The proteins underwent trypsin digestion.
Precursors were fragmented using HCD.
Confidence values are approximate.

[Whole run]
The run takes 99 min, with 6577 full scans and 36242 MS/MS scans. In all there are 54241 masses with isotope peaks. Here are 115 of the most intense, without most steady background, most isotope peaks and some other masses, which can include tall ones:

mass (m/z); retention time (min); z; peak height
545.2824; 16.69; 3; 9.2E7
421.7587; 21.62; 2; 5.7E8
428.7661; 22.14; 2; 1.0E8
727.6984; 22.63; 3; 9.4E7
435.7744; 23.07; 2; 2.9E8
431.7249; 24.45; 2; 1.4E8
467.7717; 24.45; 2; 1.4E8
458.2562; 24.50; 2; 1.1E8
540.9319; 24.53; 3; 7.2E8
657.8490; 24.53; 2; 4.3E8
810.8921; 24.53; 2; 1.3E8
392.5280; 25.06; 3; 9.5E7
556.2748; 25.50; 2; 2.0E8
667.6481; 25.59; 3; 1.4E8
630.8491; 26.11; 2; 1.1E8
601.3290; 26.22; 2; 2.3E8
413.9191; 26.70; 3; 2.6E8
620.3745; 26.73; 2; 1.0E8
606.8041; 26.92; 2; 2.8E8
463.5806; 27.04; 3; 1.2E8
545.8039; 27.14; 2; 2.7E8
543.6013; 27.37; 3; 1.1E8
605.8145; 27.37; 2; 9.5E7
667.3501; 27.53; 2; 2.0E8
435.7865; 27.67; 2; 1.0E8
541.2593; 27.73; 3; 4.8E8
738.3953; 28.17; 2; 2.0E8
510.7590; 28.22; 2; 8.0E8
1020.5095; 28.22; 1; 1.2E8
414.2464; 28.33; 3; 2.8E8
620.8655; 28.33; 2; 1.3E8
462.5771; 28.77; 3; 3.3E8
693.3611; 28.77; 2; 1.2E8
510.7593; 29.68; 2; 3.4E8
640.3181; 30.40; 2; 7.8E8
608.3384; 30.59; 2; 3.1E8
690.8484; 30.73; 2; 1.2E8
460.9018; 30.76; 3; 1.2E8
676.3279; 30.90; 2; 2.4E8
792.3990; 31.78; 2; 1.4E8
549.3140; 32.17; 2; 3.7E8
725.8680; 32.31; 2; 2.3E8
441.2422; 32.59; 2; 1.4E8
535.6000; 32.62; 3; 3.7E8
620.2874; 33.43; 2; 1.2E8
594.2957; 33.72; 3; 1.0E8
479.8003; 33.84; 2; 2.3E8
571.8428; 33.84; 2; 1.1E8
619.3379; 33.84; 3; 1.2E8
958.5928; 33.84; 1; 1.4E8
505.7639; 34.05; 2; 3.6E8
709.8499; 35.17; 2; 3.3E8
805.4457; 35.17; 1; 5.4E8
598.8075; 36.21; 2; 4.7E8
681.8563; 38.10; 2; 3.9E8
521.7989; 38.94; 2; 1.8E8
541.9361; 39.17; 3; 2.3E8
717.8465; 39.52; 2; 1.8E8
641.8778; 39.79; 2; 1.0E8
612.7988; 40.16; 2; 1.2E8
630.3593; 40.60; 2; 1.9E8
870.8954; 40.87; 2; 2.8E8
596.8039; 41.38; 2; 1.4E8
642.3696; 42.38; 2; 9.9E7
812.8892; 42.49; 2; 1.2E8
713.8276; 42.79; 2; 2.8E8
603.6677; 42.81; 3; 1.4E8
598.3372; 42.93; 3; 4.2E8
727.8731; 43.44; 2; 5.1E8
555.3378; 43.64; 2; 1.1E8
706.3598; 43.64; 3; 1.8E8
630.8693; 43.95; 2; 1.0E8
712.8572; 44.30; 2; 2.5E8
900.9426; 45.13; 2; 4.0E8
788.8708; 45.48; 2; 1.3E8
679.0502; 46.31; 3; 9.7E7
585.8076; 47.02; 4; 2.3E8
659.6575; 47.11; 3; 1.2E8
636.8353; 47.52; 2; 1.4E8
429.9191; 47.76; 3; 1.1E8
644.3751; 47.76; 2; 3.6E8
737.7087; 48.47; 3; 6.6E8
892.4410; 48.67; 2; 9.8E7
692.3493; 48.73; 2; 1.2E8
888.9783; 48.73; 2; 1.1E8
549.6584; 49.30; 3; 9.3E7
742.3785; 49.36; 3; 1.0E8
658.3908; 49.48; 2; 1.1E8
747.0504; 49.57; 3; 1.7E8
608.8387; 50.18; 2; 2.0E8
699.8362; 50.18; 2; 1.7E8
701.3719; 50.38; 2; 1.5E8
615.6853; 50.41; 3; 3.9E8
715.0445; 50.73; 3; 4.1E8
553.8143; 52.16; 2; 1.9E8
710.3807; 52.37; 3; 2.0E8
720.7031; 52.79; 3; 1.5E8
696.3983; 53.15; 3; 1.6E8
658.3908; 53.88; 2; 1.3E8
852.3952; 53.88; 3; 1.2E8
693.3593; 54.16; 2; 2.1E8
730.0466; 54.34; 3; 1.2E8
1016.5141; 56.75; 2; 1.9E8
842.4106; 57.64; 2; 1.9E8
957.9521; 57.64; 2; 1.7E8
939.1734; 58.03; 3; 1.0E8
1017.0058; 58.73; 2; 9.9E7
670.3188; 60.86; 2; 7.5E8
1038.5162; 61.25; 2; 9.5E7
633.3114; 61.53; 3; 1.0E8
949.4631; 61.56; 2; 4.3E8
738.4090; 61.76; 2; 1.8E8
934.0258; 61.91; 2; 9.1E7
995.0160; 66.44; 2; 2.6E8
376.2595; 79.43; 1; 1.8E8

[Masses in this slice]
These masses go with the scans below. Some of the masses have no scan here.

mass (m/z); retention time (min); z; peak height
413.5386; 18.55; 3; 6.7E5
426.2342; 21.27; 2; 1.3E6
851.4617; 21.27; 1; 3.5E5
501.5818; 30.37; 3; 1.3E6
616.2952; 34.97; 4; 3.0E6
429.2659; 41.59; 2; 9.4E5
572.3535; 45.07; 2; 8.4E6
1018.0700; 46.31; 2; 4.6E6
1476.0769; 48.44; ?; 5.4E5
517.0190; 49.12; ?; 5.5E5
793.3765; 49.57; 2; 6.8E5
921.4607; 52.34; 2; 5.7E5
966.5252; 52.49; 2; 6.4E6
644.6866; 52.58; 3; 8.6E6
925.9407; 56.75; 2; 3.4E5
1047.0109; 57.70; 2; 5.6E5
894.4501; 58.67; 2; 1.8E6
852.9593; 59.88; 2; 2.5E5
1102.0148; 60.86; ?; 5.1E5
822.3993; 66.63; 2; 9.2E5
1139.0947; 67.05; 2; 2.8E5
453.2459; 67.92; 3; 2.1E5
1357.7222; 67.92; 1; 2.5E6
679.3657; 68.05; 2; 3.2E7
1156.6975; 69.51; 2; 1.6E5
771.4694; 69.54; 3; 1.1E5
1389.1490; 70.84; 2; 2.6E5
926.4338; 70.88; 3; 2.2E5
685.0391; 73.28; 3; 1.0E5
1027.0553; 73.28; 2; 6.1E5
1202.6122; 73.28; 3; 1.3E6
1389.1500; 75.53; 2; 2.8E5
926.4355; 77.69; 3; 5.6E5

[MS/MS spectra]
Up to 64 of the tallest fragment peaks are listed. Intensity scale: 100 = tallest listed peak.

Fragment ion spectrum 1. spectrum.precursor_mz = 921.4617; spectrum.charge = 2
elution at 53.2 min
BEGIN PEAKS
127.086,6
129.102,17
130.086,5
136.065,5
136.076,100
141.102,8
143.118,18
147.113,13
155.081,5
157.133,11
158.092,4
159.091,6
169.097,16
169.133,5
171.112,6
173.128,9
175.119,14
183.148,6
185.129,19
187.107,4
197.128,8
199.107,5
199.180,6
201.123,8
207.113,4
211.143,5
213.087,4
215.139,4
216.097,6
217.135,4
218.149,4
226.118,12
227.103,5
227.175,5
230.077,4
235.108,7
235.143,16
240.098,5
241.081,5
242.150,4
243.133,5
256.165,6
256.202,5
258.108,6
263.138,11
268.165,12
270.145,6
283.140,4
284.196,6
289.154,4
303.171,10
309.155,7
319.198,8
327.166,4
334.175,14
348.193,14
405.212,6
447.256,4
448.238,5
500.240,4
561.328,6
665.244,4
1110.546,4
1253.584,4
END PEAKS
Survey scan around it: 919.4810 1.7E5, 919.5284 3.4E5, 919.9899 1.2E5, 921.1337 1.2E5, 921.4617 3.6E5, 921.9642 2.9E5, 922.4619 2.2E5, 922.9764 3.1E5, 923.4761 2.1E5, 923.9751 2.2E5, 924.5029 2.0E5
Potential peptides: {"LAYVAVDYEQELETAK": "99%"}
What each peak is:
147.113 y1
218.149 y2
319.198 y3
448.238 y4
561.328 y5
1110.546 y9
185.129 b2
348.193 b3
447.256 b4
129.102 y1-H2O
130.086 y1-NH3
201.123 y2-NH3
157.133 a2
334.175 int(AYV)
405.212 int(AYVA)
136.076 Imm-Y

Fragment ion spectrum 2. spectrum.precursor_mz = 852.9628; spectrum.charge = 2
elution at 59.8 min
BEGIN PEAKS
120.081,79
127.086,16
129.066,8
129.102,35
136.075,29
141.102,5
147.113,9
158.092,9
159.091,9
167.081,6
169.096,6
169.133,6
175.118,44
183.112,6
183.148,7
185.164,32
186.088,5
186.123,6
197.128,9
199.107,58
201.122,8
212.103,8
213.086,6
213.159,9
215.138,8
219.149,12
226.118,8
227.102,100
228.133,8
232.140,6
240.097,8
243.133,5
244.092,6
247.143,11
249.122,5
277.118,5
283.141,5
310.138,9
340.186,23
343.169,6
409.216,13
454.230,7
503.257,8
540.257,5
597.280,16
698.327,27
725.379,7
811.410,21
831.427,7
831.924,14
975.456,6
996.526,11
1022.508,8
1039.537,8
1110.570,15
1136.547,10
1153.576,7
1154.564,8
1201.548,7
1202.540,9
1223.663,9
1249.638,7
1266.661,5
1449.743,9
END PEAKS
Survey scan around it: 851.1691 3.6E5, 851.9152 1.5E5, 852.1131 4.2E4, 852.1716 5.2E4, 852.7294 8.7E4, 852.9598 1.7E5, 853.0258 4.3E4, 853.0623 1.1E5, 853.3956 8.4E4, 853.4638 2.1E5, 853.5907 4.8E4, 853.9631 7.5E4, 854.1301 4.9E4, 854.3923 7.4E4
Potential peptides: {"VLPELNGK[Carbamyl]LTGMSFR": "65%", "[Carbamyl]-VLPELNGKLTGMSFR": "25%", "none of these": "10%"}
What each peak is (first sequence):
175.118 y1
409.216 y3
540.257 y4
597.280 y5
698.327 y6
811.410 y7
1039.537 y9
1153.576 y10
1266.661 y11
213.159 b2
158.092 y1-NH3
1022.508 y9-NH3
1136.547 y10-NH3
1249.638 y11-NH3
185.164 a2
340.186 int(LPE)
343.169 int(NGK[Carbamyl])
454.230 int(PELN)
120.081 Imm-F

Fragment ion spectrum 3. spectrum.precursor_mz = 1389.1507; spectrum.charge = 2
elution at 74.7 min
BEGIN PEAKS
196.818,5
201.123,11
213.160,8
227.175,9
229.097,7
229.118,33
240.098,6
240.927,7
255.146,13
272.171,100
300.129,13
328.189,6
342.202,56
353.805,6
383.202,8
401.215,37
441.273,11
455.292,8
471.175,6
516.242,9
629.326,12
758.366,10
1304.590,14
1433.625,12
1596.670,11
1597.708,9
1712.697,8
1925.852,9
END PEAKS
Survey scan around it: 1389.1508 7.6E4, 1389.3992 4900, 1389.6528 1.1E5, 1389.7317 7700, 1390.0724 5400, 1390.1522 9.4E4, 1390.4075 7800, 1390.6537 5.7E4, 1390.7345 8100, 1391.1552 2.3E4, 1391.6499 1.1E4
Potential peptides: {"IDILVNNAAEQYEC[Carbamidomethyl]GSVE[Methyl]EIDEPR": "35%", "none of these": "65%"}
What each peak is:
272.171 y2
401.215 y3
516.242 y4
629.326 y5
758.366 y6
1304.590 y11
1433.625 y12
1596.670 y13
229.118 b2
342.202 b3
455.292 b4
255.146 y2-NH3
383.202 y3-H2O
201.123 a2
213.160 int(LV)
227.175 int(IL)
300.129 int(NNA)
441.273 int(DILV)

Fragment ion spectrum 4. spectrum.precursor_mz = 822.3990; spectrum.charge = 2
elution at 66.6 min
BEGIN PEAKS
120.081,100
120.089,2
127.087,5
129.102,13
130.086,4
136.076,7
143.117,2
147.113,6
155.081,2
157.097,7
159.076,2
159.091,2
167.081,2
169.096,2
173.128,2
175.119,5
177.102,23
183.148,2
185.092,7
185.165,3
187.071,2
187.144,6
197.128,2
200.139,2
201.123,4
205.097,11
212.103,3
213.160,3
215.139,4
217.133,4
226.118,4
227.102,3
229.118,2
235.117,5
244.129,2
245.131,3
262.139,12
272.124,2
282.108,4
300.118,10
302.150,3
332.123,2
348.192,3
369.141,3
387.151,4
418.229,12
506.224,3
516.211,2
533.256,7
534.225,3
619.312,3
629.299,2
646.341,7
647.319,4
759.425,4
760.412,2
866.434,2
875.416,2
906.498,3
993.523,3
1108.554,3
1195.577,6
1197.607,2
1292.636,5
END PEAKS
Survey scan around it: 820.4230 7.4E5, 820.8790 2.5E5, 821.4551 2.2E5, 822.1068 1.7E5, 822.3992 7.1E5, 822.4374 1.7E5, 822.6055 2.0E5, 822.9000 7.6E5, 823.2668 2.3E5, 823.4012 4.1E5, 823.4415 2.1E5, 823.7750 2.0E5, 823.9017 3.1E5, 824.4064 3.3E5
Potential peptides: {"GFFPSDSFLLDGVDK": "99%"}
What each peak is:
147.113 y1
262.139 y2
418.229 y4
533.256 y5
646.341 y6
759.425 y7
906.498 y8
993.523 y9
1108.554 y10
1195.577 y11
1292.636 y12
205.097 b2
129.102 y1-H2O
130.086 y1-NH3
244.129 y2-H2O
177.102 a2
157.097 int(GV)
167.081 int(PS-H2O)
185.092 int(PS)
201.123 int(LD-CO)
217.133 int(FP-CO)
229.118 int(LD)
245.131 int(FP)
272.124 int(DGV)
282.108 int(PSD-H2O)
300.118 int(PSD)
348.192 int(SFL)
387.151 int(PSDS)
120.081 Imm-F

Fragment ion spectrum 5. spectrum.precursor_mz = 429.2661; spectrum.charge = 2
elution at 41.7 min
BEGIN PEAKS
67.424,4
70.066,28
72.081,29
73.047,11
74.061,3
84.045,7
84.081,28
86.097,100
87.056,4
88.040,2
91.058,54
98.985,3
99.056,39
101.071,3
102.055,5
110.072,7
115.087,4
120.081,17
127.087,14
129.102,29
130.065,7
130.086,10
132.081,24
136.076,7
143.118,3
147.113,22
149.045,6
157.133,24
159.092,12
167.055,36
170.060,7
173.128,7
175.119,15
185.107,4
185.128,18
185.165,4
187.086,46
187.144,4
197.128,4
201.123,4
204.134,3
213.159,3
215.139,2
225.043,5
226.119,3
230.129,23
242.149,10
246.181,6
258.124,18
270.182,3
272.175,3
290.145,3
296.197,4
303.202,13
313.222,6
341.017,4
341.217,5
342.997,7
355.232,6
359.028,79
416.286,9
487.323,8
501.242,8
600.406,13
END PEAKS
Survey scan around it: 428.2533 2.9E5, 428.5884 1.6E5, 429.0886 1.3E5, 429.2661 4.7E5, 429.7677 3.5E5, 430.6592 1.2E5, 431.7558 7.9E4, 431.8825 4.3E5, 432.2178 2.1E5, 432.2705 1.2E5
Potential peptides: {"AWLALGVK": "99%"}
What each peak is:
147.113 y1
246.181 y2
303.202 y3
416.286 y4
487.323 y5
600.406 y6
258.124 b2
129.102 y1-H2O
130.086 y1-NH3
230.129 a2
242.149 int(ALG)
270.182 int(LGV)
341.217 int(ALGV)
355.232 int(LALG)
72.081 Imm-V
84.081 Imm-K-NH3
86.097 Imm-L/I
159.092 Imm-W

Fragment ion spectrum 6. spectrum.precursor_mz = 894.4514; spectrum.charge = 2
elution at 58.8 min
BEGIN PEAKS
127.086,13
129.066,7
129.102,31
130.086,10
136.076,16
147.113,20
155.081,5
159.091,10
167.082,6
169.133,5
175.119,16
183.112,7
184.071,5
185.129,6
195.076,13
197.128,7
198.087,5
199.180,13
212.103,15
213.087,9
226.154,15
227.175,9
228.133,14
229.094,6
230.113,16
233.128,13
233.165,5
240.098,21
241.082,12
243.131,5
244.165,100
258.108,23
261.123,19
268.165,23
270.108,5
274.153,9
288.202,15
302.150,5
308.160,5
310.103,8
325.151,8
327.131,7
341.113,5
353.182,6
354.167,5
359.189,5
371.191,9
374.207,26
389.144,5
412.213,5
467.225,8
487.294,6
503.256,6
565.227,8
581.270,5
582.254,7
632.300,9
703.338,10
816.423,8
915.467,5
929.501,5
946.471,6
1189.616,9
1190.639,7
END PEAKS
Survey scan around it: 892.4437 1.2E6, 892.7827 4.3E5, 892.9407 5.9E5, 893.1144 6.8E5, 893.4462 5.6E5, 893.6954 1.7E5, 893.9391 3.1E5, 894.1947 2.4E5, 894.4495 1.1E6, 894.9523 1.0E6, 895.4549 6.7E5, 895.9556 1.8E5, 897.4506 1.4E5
Potential peptides: {"QELNNPYLLASWDPK": "99%"}
What each peak is:
147.113 y1
244.165 y2
359.189 y3
632.300 y5
703.338 y6
816.423 y7
929.501 y8
1189.616 y10
258.108 b2
371.191 b3
129.102 y1-H2O
130.086 y1-NH3
226.154 y2-H2O
240.098 b2-H2O
241.082 b2-NH3
353.182 b3-H2O
354.167 b3-NH3
467.225 b4-H2O
581.270 b5-H2O
582.254 b5-NH3
230.113 a2
185.129 int(LA)
199.180 int(LL-CO)
212.103 int(NP)
213.087 int(DP)
227.175 int(LL)
228.133 int(LN)
229.094 int(NN)
233.128 int(PY-CO)
243.131 int(EL)
261.123 int(PY)
374.207 int(PYL)
389.144 int(SWD)
136.076 Imm-Y
159.091 Imm-W

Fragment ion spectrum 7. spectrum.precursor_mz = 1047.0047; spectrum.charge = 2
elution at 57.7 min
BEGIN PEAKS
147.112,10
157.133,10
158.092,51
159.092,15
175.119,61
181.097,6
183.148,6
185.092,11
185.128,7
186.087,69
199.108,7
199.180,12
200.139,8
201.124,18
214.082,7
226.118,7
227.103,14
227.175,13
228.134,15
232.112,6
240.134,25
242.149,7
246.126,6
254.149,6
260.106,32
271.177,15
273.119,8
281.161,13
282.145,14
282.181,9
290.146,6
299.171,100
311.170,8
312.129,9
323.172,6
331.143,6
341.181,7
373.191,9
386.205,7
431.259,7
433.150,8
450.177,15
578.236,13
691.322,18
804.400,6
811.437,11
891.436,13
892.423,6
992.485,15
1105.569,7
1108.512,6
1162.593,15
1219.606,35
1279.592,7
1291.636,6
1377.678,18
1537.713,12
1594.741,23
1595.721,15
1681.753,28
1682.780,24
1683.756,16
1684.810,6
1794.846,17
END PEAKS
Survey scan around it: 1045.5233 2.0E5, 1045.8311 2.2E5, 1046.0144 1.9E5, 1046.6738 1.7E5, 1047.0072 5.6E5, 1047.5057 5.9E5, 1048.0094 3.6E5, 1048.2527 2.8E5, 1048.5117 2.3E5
Potential peptides: {"NAILSGC[Carbamidomethyl]SAGGLTSILQC[Carbamidomethyl]DR": "99%"}
What each peak is:
175.119 y1
290.146 y2
450.177 y3
578.236 y4
691.322 y5
804.400 y6
891.436 y7
992.485 y8
1105.569 y9
1162.593 y10
1219.606 y11
1377.678 y13
1537.713 y14
1594.741 y15
1681.753 y16
1794.846 y17
186.087 b2
299.171 b3
273.119 y2-NH3
433.150 y3-NH3
281.161 b3-H2O
282.145 b3-NH3
158.092 a2
271.177 a3
157.133 int(AI-CO)
185.128 int(AI)
199.180 int(IL-CO)
201.124 int(LS)
227.175 int(IL)
228.134 int(GGL)
242.149 int(LQ)

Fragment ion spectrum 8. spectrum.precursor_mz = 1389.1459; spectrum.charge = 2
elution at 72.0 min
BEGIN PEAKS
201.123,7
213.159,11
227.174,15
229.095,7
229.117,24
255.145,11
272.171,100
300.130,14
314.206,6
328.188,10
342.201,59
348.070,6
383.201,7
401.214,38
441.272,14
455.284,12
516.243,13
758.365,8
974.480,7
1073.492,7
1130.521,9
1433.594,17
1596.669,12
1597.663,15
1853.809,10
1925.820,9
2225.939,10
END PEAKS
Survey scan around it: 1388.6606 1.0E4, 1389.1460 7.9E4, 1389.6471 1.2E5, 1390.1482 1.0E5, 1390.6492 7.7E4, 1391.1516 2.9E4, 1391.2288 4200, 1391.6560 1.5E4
Potential peptides: {"IDILVNNAAEQYE[Methyl]C[Carbamidomethyl]GSVEEIDEPR": "85%", "none of these": "15%"}
What each peak is:
272.171 y2
401.214 y3
516.243 y4
758.365 y6
1073.492 y9
1130.521 y10
1433.594 y12
1596.669 y13
1853.809 y15
229.117 b2
342.201 b3
455.284 b4
255.145 y2-NH3
383.201 y3-H2O
201.123 a2
314.206 a3
213.159 int(LV)
227.174 int(IL)
300.130 int(NNA)
441.272 int(DILV)
1597.663 y13 isotope

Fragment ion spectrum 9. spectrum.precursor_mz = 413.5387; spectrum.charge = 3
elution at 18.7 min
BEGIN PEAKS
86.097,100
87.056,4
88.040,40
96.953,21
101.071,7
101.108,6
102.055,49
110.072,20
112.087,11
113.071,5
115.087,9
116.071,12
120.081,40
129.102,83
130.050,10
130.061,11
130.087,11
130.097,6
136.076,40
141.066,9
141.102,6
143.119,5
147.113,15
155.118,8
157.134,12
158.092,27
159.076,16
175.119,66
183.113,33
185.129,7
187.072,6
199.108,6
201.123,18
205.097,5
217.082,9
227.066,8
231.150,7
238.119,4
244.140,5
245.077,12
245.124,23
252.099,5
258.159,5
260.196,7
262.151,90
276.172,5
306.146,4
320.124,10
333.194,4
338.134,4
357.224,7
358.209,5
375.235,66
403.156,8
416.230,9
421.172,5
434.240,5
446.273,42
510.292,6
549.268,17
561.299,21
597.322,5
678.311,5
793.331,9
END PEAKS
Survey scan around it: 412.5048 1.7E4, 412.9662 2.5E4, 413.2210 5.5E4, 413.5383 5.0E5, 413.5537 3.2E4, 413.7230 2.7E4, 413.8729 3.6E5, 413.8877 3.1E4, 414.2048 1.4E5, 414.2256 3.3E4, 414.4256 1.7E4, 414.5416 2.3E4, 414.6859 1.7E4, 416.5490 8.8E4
Potential peptides: {"KFGTDEDALSR": "99%"}
What each peak is:
175.119 y1
262.151 y2
375.235 y3
446.273 y4
561.299 y5
276.172 b2
333.194 b3
434.240 b4
549.268 b5
678.311 b6
793.331 b7
158.092 y1-NH3
244.140 y2-H2O
245.124 y2-NH3
357.224 y3-H2O
358.209 y3-NH3
258.159 b2-H2O
416.230 b4-H2O
101.108 a1
141.066 int(GT-H2O)
157.134 int(AL-CO)
159.076 int(GT)
183.113 int(LS-H2O)
185.129 int(AL)
187.072 int(DA)
201.123 int(LS)
205.097 int(FG)
217.082 int(TD)
227.066 int(DE-H2O)
245.077 int(DE)
306.146 int(FGT)
421.172 int(FGTD)
86.097 Imm-L/I
88.040 Imm-D
102.055 Imm-E
112.087 Imm-R-NH3
120.081 Imm-F

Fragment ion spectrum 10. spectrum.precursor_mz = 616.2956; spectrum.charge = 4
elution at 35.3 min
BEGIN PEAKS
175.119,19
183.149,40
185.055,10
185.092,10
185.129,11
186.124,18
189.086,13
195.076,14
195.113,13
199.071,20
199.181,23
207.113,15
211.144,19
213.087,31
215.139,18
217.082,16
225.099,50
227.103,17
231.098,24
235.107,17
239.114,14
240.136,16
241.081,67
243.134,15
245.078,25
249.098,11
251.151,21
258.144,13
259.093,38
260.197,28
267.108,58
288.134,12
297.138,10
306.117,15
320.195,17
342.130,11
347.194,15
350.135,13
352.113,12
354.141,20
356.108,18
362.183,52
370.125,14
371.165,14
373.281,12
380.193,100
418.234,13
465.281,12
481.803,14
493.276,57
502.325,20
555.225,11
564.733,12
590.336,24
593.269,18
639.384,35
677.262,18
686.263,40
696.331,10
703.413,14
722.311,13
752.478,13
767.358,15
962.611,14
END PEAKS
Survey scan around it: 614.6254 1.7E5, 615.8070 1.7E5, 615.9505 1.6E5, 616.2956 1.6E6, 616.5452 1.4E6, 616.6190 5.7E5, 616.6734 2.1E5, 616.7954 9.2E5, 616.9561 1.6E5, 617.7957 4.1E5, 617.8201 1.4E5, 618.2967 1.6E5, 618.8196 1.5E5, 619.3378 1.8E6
Potential peptides: {"HSEKEEEEEEDEPLIHEIIK": "90%"}
What each peak is:
260.197 y2
373.281 y3
502.325 y4
639.384 y5
320.195 y5^2+
962.611 y8
481.803 y8^2+
225.099 b2
354.141 b3
686.263 b11^2+
593.269 b5-H2O
297.138 b5-H2O^2+
722.311 b6-H2O
555.225 b9-H2O^2+
677.262 b11-H2O^2+
342.130 int(DEP)
362.183 int(IHE-H2O)
380.193 int(IHE)
493.276 int(LIHE)
703.413 int(PLIHEI)

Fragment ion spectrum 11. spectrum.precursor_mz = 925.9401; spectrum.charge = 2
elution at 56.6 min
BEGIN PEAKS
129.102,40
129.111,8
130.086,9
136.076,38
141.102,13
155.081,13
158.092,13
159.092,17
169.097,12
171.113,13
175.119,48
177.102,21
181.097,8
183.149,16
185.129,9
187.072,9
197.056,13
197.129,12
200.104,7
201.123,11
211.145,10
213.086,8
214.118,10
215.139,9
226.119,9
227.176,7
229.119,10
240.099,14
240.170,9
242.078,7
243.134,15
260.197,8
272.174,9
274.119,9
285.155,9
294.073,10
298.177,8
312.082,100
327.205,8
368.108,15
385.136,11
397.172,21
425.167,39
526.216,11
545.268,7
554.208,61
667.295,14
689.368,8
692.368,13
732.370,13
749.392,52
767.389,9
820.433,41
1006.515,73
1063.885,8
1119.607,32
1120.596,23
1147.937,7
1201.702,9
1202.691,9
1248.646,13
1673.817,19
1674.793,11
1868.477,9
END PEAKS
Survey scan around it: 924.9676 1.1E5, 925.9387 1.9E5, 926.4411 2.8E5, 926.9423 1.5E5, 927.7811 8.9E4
Potential peptides: unidentified

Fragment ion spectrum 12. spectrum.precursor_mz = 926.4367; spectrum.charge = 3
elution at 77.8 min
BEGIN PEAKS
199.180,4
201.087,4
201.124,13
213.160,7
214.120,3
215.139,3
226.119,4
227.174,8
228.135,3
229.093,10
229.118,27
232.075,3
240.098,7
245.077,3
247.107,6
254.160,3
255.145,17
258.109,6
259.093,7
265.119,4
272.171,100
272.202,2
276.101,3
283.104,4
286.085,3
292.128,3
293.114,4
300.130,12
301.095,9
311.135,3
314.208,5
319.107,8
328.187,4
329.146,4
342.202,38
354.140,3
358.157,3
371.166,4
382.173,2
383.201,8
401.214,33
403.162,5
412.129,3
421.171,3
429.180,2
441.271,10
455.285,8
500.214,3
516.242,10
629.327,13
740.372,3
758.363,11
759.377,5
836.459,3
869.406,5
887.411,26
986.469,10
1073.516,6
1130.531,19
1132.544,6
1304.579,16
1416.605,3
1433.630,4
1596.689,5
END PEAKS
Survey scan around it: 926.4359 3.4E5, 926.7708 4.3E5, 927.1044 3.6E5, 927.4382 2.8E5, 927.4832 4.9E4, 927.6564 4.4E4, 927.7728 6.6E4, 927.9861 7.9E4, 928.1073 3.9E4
The same neutral mass as scan 8, at another charge, but 6 min later. A modification may sit on another residue here, which would move the fragments between the two sites. The peaks in common include that scan's b4, y2, y3, y4, y6, y9, y10 and y13.
Potential peptides: {"IDILVNNAAEQYEC[Propionamide]GSVEEIDEPR": "90%"}
What each peak is:
272.171 y2
401.214 y3
516.242 y4
629.327 y5
758.363 y6
887.411 y7
986.469 y8
1073.516 y9
1130.531 y10
1304.579 y11
1433.630 y12
1596.689 y13
229.118 b2
342.202 b3
455.285 b4
254.160 y2-H2O
255.145 y2-NH3
383.201 y3-H2O
869.406 y7-H2O
1416.605 y12-NH3
836.459 b8-NH3
201.124 a2
314.208 a3
199.180 int(IL-CO)
201.087 int(AE)
213.160 int(LV)
214.120 int(VN)
227.174 int(IL)
229.093 int(NN)
232.075 int(C[Propionamide]G)
240.098 int(EQ-H2O)
245.077 int(DE)
258.109 int(EQ)
259.093 int(EE)
265.119 int(YE-CO)
292.128 int(QY)
293.114 int(YE)
300.130 int(NNA)
301.095 int(C[Propionamide]GS-H2O)
311.135 int(AEQ-H2O)
319.107 int(C[Propionamide]GS)
329.146 int(AEQ)
371.166 int(NNAA)
403.162 int(EQY-H2O)
421.171 int(EQY)
441.271 int(DILV)

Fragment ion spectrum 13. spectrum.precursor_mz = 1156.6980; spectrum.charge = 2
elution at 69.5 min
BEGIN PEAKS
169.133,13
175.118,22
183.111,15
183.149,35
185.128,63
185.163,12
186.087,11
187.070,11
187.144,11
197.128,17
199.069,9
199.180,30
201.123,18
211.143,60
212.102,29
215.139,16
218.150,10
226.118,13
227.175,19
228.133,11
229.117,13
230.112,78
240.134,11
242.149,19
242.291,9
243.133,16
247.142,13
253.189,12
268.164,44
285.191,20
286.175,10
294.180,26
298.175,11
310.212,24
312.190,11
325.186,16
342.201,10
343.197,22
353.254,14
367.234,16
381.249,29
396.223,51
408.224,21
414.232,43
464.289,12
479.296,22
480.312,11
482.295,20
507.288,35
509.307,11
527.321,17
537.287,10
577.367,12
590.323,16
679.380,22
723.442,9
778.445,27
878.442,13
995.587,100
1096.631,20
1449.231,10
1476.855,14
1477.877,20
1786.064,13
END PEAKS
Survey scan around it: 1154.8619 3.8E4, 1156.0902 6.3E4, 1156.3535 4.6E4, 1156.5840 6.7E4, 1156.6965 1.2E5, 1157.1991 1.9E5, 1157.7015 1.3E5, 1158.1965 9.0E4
Potential peptides: {"ALTQIPLVGPLLTPPVNVTAVAK": "90%"}
What each peak is:
218.150 y2
995.587 y10
1096.631 y11
1476.855 y15
1786.064 y18
185.128 b2
286.175 b3
414.232 b4
527.321 b5
201.123 y2-NH3
268.164 b3-H2O
396.223 b4-H2O
509.307 b5-H2O
242.149 int(AVA)
294.180 int(PPV)
310.212 int(PLV)
312.190 int(LTP)
325.186 int(LTQ-H2O)
343.197 int(LTQ)
367.234 int(PLVG)
381.249 int(GPLL)
408.224 int(PPVN)
507.288 int(PPVNV)
577.367 int(PLVGPL)

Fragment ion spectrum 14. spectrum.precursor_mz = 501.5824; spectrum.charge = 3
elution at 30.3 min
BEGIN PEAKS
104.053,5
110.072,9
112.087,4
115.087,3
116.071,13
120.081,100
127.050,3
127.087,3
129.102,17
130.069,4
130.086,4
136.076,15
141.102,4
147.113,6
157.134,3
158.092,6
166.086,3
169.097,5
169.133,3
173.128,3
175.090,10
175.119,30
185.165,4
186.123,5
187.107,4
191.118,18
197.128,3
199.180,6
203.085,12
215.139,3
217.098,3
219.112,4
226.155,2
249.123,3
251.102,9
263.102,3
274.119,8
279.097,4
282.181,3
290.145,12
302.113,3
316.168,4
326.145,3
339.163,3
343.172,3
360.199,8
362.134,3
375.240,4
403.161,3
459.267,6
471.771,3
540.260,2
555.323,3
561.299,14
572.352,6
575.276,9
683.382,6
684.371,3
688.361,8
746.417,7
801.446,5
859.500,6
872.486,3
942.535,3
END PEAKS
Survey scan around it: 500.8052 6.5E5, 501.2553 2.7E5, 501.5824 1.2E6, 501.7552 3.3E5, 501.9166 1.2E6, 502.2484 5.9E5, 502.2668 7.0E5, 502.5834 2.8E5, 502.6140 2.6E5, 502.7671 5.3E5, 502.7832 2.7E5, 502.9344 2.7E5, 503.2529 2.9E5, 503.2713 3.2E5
Potential peptides: {"AFDYM[Oxidation]LK[Carbamidomethyl]GESIR": "70%", "none of these": "30%"}
What each peak is:
175.119 y1
561.299 y5
746.417 y6
859.500 y7
219.112 b2
158.092 y1-NH3
942.535 y8-CH4SO
191.118 a2
251.102 int(DY-CO)
263.102 int(FD)
279.097 int(DY)
104.053 Imm-M
112.087 Imm-R-NH3
120.081 Imm-F
136.076 Imm-Y

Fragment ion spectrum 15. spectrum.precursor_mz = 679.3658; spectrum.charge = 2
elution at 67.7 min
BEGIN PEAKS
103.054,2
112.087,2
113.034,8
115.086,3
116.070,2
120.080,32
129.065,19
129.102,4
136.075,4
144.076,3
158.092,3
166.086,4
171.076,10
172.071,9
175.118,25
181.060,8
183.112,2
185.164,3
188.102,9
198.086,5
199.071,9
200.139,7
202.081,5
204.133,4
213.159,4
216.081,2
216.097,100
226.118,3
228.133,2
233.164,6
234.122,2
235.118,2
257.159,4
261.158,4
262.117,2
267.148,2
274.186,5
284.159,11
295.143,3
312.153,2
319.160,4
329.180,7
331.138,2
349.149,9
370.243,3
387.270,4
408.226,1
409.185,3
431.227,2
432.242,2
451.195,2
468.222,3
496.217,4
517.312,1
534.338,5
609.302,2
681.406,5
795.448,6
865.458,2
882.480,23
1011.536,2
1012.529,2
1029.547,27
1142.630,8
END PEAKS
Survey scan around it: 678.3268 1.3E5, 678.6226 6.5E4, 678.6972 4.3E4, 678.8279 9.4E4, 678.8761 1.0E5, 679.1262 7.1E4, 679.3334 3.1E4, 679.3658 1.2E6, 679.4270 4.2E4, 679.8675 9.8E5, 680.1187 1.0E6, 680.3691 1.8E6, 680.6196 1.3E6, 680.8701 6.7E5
Potential peptides: {"TNIFSNFFLVR": "99%"}
What each peak is:
175.118 y1
274.186 y2
387.270 y3
534.338 y4
681.406 y5
795.448 y6
882.480 y7
1029.547 y8
1142.630 y9
216.097 b2
329.180 b3
158.092 y1-NH3
257.159 y2-NH3
370.243 y3-NH3
517.312 y4-NH3
865.458 y7-NH3
1011.536 y8-H2O
1012.529 y8-NH3
198.086 b2-H2O
199.071 b2-NH3
312.153 b3-NH3
188.102 a2
185.164 int(LV-CO)
200.139 int(NI-CO)
202.081 int(SN)
213.159 int(LV)
228.133 int(NI)
233.164 int(IF-CO)
234.122 int(NF-CO)
261.158 int(IF)
262.117 int(NF)
267.148 int(FF-CO)
295.143 int(FF)
331.138 int(FSN-H2O)
349.149 int(FSN)
408.226 int(FFL)
409.185 int(NFF)
496.217 int(FSNF)
112.087 Imm-R-NH3
120.080 Imm-F

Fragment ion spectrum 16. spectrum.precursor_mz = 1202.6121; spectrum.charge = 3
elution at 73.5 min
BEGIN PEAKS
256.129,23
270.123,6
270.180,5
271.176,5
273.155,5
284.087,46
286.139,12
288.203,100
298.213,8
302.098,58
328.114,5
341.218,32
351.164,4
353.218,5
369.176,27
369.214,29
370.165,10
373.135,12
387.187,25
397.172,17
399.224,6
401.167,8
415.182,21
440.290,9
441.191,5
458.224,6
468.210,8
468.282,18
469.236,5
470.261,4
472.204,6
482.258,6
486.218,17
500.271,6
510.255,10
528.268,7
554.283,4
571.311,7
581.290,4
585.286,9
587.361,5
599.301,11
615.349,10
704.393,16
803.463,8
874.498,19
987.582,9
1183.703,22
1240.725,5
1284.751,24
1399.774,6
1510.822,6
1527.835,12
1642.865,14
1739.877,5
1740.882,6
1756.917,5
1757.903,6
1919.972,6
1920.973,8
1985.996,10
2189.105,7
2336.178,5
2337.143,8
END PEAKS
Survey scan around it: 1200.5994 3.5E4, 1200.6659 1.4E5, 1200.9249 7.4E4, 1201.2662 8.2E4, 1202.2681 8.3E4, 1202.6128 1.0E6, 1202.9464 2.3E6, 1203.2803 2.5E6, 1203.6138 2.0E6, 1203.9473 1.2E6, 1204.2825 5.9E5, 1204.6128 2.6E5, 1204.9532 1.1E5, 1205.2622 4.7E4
Potential peptides: no reliable match

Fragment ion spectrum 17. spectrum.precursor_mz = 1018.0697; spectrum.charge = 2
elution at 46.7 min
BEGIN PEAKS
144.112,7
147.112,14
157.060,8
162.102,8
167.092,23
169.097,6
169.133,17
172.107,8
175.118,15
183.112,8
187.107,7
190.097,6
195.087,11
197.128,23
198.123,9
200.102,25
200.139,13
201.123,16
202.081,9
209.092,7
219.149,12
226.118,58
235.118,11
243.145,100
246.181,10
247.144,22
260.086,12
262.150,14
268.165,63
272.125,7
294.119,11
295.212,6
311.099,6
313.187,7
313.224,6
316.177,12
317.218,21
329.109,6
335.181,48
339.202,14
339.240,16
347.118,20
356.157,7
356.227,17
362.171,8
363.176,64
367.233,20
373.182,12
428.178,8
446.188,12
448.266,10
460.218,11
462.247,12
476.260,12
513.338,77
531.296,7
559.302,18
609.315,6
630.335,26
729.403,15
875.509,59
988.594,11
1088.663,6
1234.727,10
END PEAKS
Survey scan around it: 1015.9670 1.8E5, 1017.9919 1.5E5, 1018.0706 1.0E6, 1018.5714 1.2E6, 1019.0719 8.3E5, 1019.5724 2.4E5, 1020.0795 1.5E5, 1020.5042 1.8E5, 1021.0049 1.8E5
Potential peptides: {"AK[Carbamyl]LSSGDVFVIPAGHPVAVK": "35%", "none of these": "65%"}
What each peak is:
147.112 y1
246.181 y2
317.218 y3
513.338 y5
875.509 y9
988.594 y10
1234.727 y12
243.145 b2
356.227 b3
226.118 b2-NH3
339.202 b3-NH3
260.086 int(SGD)
268.165 int(PVA)
272.125 int(GDV)
347.118 int(SSGD)
362.171 int(DVF)
363.176 int(PAGH)
367.233 int(PVAV)

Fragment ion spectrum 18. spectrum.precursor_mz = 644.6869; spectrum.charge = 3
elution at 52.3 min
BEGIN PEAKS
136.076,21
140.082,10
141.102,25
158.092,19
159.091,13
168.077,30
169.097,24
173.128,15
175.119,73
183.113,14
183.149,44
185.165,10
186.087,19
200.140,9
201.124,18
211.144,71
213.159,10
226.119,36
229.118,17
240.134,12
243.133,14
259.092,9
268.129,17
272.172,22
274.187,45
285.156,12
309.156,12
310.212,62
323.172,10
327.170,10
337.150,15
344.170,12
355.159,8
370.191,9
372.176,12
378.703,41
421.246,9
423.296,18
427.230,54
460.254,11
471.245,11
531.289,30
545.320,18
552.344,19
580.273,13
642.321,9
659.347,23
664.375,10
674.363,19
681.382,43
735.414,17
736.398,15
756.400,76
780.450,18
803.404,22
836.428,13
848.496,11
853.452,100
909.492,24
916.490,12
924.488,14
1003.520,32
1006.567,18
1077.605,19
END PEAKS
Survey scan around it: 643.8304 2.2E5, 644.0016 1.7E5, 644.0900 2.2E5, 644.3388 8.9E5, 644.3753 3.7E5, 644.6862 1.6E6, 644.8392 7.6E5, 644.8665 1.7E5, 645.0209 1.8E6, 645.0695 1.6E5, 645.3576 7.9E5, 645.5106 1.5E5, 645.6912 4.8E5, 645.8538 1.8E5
Potential peptides: {"PLVIEEVEVAPPQAGEVR": "99%"}
What each peak is:
175.119 y1
274.187 y2
460.254 y4
531.289 y5
659.347 y6
756.400 y7
378.703 y7^2+
853.452 y8
427.230 y8^2+
924.488 y9
211.144 b2
310.212 b3
423.296 b4
552.344 b5
681.382 b6
780.450 b7
909.492 b8
158.092 y1-NH3
642.321 y6-NH3
370.191 y7-NH3^2+
836.428 y8-NH3
803.404 y15-NH3^2+
183.149 a2
141.102 int(AP-CO)
169.097 int(AP)
185.165 int(LV-CO)
201.124 int(EV-CO)
213.159 int(LV)
226.119 int(PQ)
229.118 int(EV)
243.133 int(IE)
259.092 int(EE)
323.172 int(PPQ)
372.176 int(IEE)
471.245 int(VIEE)
580.273 int(PPQAGE)

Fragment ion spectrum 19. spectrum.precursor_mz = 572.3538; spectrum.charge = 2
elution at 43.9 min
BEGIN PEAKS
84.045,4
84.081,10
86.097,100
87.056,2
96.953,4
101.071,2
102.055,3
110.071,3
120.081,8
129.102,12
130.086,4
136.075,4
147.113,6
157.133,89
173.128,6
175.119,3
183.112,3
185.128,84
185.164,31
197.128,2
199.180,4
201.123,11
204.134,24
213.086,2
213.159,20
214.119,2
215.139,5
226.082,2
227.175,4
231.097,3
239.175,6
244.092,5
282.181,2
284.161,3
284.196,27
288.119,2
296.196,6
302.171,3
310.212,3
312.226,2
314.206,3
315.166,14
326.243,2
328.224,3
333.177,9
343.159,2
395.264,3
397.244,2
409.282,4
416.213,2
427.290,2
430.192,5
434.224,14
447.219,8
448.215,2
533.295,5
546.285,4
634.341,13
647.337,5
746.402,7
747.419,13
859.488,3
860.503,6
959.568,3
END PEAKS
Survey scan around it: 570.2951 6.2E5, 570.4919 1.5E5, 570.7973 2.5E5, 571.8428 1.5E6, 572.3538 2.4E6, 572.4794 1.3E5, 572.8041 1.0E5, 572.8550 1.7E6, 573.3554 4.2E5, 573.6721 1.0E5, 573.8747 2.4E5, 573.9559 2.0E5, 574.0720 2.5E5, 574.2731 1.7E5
Potential peptides: unassigned
Some peaks fit a peptide that may have been co-isolated: AIVIVTVNEGK, charge 2, m/z 571.84; its peaks: y1 147.113, b2 185.128, y2 204.134, b3 284.196, y3 333.177, y4 447.219, y5 546.285, y6 647.337, y7 746.402, y8 859.488

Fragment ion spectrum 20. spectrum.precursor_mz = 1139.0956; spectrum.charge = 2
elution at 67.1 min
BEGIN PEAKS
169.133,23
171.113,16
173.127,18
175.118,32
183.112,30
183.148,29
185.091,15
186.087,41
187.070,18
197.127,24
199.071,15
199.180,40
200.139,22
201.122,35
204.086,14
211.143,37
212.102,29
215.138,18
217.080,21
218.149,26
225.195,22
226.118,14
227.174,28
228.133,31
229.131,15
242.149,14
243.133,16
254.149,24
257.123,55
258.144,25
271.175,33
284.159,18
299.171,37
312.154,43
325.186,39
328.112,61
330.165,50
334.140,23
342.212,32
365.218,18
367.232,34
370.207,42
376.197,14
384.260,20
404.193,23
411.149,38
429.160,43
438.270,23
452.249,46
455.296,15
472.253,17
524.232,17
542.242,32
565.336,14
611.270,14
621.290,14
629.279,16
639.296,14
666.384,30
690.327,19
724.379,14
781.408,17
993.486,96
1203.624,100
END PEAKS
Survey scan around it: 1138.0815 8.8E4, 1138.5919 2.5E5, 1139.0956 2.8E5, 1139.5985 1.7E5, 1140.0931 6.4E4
Potential peptides: {"LLGGAAFDATGVPLPDDTLSFAK selected as M+1": "90%"}
What each peak is:
218.149 y2
365.218 y3
452.249 y4
565.336 y5
666.384 y6
781.408 y7
993.486 y9
1203.624 y11
227.174 b2
200.139 y2-H2O
201.122 y2-NH3
199.180 a2
186.087 int(GGA)
228.133 int(LGG)
254.149 int(GVP)
257.123 int(GGAA)
258.144 int(TGV)
299.171 int(LGGA)
312.154 int(DTL-H2O)
328.112 int(PDD)
330.165 int(DTL)
334.140 int(AFD)
367.232 int(GVPL)
429.160 int(PDDT)
542.242 int(PDDTL)
629.279 int(PDDTLS)
639.296 int(PLPDDT)

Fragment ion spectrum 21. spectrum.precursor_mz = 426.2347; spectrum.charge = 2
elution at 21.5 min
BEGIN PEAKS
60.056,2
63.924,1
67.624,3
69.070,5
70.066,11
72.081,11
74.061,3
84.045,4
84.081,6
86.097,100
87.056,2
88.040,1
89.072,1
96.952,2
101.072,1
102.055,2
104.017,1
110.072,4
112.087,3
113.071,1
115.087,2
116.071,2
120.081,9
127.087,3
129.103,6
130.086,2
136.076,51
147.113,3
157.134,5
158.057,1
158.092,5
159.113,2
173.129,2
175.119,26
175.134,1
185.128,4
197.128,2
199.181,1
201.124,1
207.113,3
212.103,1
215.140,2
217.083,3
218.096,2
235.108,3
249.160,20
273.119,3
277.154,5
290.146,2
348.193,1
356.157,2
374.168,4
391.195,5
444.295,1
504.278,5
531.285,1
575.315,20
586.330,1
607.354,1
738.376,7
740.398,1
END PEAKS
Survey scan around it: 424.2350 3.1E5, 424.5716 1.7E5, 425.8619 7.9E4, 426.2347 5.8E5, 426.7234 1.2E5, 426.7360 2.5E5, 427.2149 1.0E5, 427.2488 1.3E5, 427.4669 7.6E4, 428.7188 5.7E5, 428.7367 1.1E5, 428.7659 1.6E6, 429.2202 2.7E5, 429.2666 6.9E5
Potential peptides: {"IYAITDR": "99%"}
What each peak is:
175.119 y1
290.146 y2
391.195 y3
504.278 y4
575.315 y5
738.376 y6
277.154 b2
348.193 b3
158.092 y1-NH3
273.119 y2-NH3
374.168 y3-NH3
249.160 a2
157.134 int(AI-CO)
185.128 int(AI)
197.128 int(IT-H2O)
207.113 int(YA-CO)
215.140 int(IT)
217.083 int(TD)
235.108 int(YA)
74.061 Imm-T
86.097 Imm-L/I
88.040 Imm-D
112.087 Imm-R-NH3
136.076 Imm-Y

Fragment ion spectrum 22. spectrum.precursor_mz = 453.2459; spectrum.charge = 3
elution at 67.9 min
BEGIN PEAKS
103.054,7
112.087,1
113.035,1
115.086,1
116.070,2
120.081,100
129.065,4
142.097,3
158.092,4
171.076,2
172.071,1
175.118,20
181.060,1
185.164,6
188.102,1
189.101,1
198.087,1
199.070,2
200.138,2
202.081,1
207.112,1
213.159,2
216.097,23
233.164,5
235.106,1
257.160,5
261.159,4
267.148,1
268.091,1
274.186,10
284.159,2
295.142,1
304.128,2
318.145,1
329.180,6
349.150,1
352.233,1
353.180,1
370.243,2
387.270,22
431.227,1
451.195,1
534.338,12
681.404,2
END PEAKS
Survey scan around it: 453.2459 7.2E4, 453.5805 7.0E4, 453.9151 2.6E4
Same neutral mass as scan 15, at another charge and at about the same time. Recurring here: scan 15's b2, b3, y1, y2, y3, y4 and y5.
Potential peptides: {"TNIFSNFFLVR": "99%"}
What each peak is:
175.118 y1
274.186 y2
387.270 y3
534.338 y4
681.404 y5
216.097 b2
329.180 b3
158.092 y1-NH3
257.160 y2-NH3
370.243 y3-NH3
198.087 b2-H2O
199.070 b2-NH3
188.102 a2
185.164 int(LV-CO)
202.081 int(SN)
207.112 int(FS-CO)
213.159 int(LV)
233.164 int(IF-CO)
235.106 int(FS)
261.159 int(IF)
267.148 int(FF-CO)
295.142 int(FF)
349.150 int(FSN)
112.087 Imm-R-NH3
120.081 Imm-F

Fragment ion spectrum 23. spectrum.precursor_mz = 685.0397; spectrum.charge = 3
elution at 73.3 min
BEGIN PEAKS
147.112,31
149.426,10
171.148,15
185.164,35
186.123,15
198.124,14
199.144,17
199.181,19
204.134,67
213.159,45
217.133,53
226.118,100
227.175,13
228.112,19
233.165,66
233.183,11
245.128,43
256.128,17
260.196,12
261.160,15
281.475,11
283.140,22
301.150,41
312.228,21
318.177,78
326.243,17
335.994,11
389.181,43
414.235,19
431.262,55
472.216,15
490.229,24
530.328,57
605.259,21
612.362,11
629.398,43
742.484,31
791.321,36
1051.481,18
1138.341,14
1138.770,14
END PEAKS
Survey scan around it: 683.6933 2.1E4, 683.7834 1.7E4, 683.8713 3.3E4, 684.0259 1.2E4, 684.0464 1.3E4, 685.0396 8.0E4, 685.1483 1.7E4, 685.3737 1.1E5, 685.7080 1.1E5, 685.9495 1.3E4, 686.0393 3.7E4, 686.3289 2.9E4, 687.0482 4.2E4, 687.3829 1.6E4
Potential peptides: {"FLPQYTDADFILVVLNGK": "99%"}
What each peak is:
147.112 y1
204.134 y2
318.177 y3
431.262 y4
530.328 y5
629.398 y6
742.484 y7
261.160 b2
1051.481 b9
186.123 y2-H2O
301.150 y3-NH3
414.235 y4-NH3
612.362 y6-NH3
233.165 a2
171.148 int(VV-CO)
185.164 int(LV-CO)
198.124 int(PQ-CO)
199.144 int(VV)
199.181 int(IL-CO)
213.159 int(LV)
226.118 int(PQ)
227.175 int(IL)
312.228 int(LVV)
326.243 int(ILV)
389.181 int(PQY)
490.229 int(PQYT)
605.259 int(PQYTD)

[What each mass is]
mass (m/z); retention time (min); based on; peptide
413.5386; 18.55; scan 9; KFGTDEDALSR
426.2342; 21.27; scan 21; IYAITDR
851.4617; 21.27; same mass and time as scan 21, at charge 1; IYAITDR
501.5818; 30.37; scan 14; AFDYM[Oxidation]LK[Carbamidomethyl]GESIR (uncertain)
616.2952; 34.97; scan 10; HSEKEEEEEEDEPLIHEIIK
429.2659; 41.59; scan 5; AWLALGVK
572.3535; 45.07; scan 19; unknown
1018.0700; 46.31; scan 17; AK[Carbamyl]LSSGDVFVIPAGHPVAVK (only a guess)
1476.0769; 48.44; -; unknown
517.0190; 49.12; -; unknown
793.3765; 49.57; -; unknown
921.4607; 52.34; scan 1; LAYVAVDYEQELETAK
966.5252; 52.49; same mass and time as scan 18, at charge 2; PLVIEEVEVAPPQAGEVR
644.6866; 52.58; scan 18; PLVIEEVEVAPPQAGEVR
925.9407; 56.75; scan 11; unknown
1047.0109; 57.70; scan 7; NAILSGC[Carbamidomethyl]SAGGLTSILQC[Carbamidomethyl]DR
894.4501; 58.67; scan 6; QELNNPYLLASWDPK
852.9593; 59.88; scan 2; VLPELNGK[Carbamyl]LTGMSFR (site uncertain)
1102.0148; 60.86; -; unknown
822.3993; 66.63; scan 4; GFFPSDSFLLDGVDK
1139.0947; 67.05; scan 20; LLGGAAFDATGVPLPDDTLSFAK selected as M+1
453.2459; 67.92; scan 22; TNIFSNFFLVR
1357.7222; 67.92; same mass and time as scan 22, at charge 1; TNIFSNFFLVR
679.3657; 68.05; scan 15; TNIFSNFFLVR
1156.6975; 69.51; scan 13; ALTQIPLVGPLLTPPVNVTAVAK
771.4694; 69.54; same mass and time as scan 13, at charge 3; ALTQIPLVGPLLTPPVNVTAVAK
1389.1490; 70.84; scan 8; IDILVNNAAEQYE[Methyl]C[Carbamidomethyl]GSVEEIDEPR
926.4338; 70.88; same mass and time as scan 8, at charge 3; IDILVNNAAEQYE[Methyl]C[Carbamidomethyl]GSVEEIDEPR
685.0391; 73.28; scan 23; FLPQYTDADFILVVLNGK
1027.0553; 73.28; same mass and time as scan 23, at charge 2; FLPQYTDADFILVVLNGK
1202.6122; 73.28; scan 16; unknown
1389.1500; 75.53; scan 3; IDILVNNAAEQYEC[Carbamidomethyl]GSVE[Methyl]EIDEPR (only a guess)
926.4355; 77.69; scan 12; IDILVNNAAEQYEC[Propionamide]GSVEEIDEPR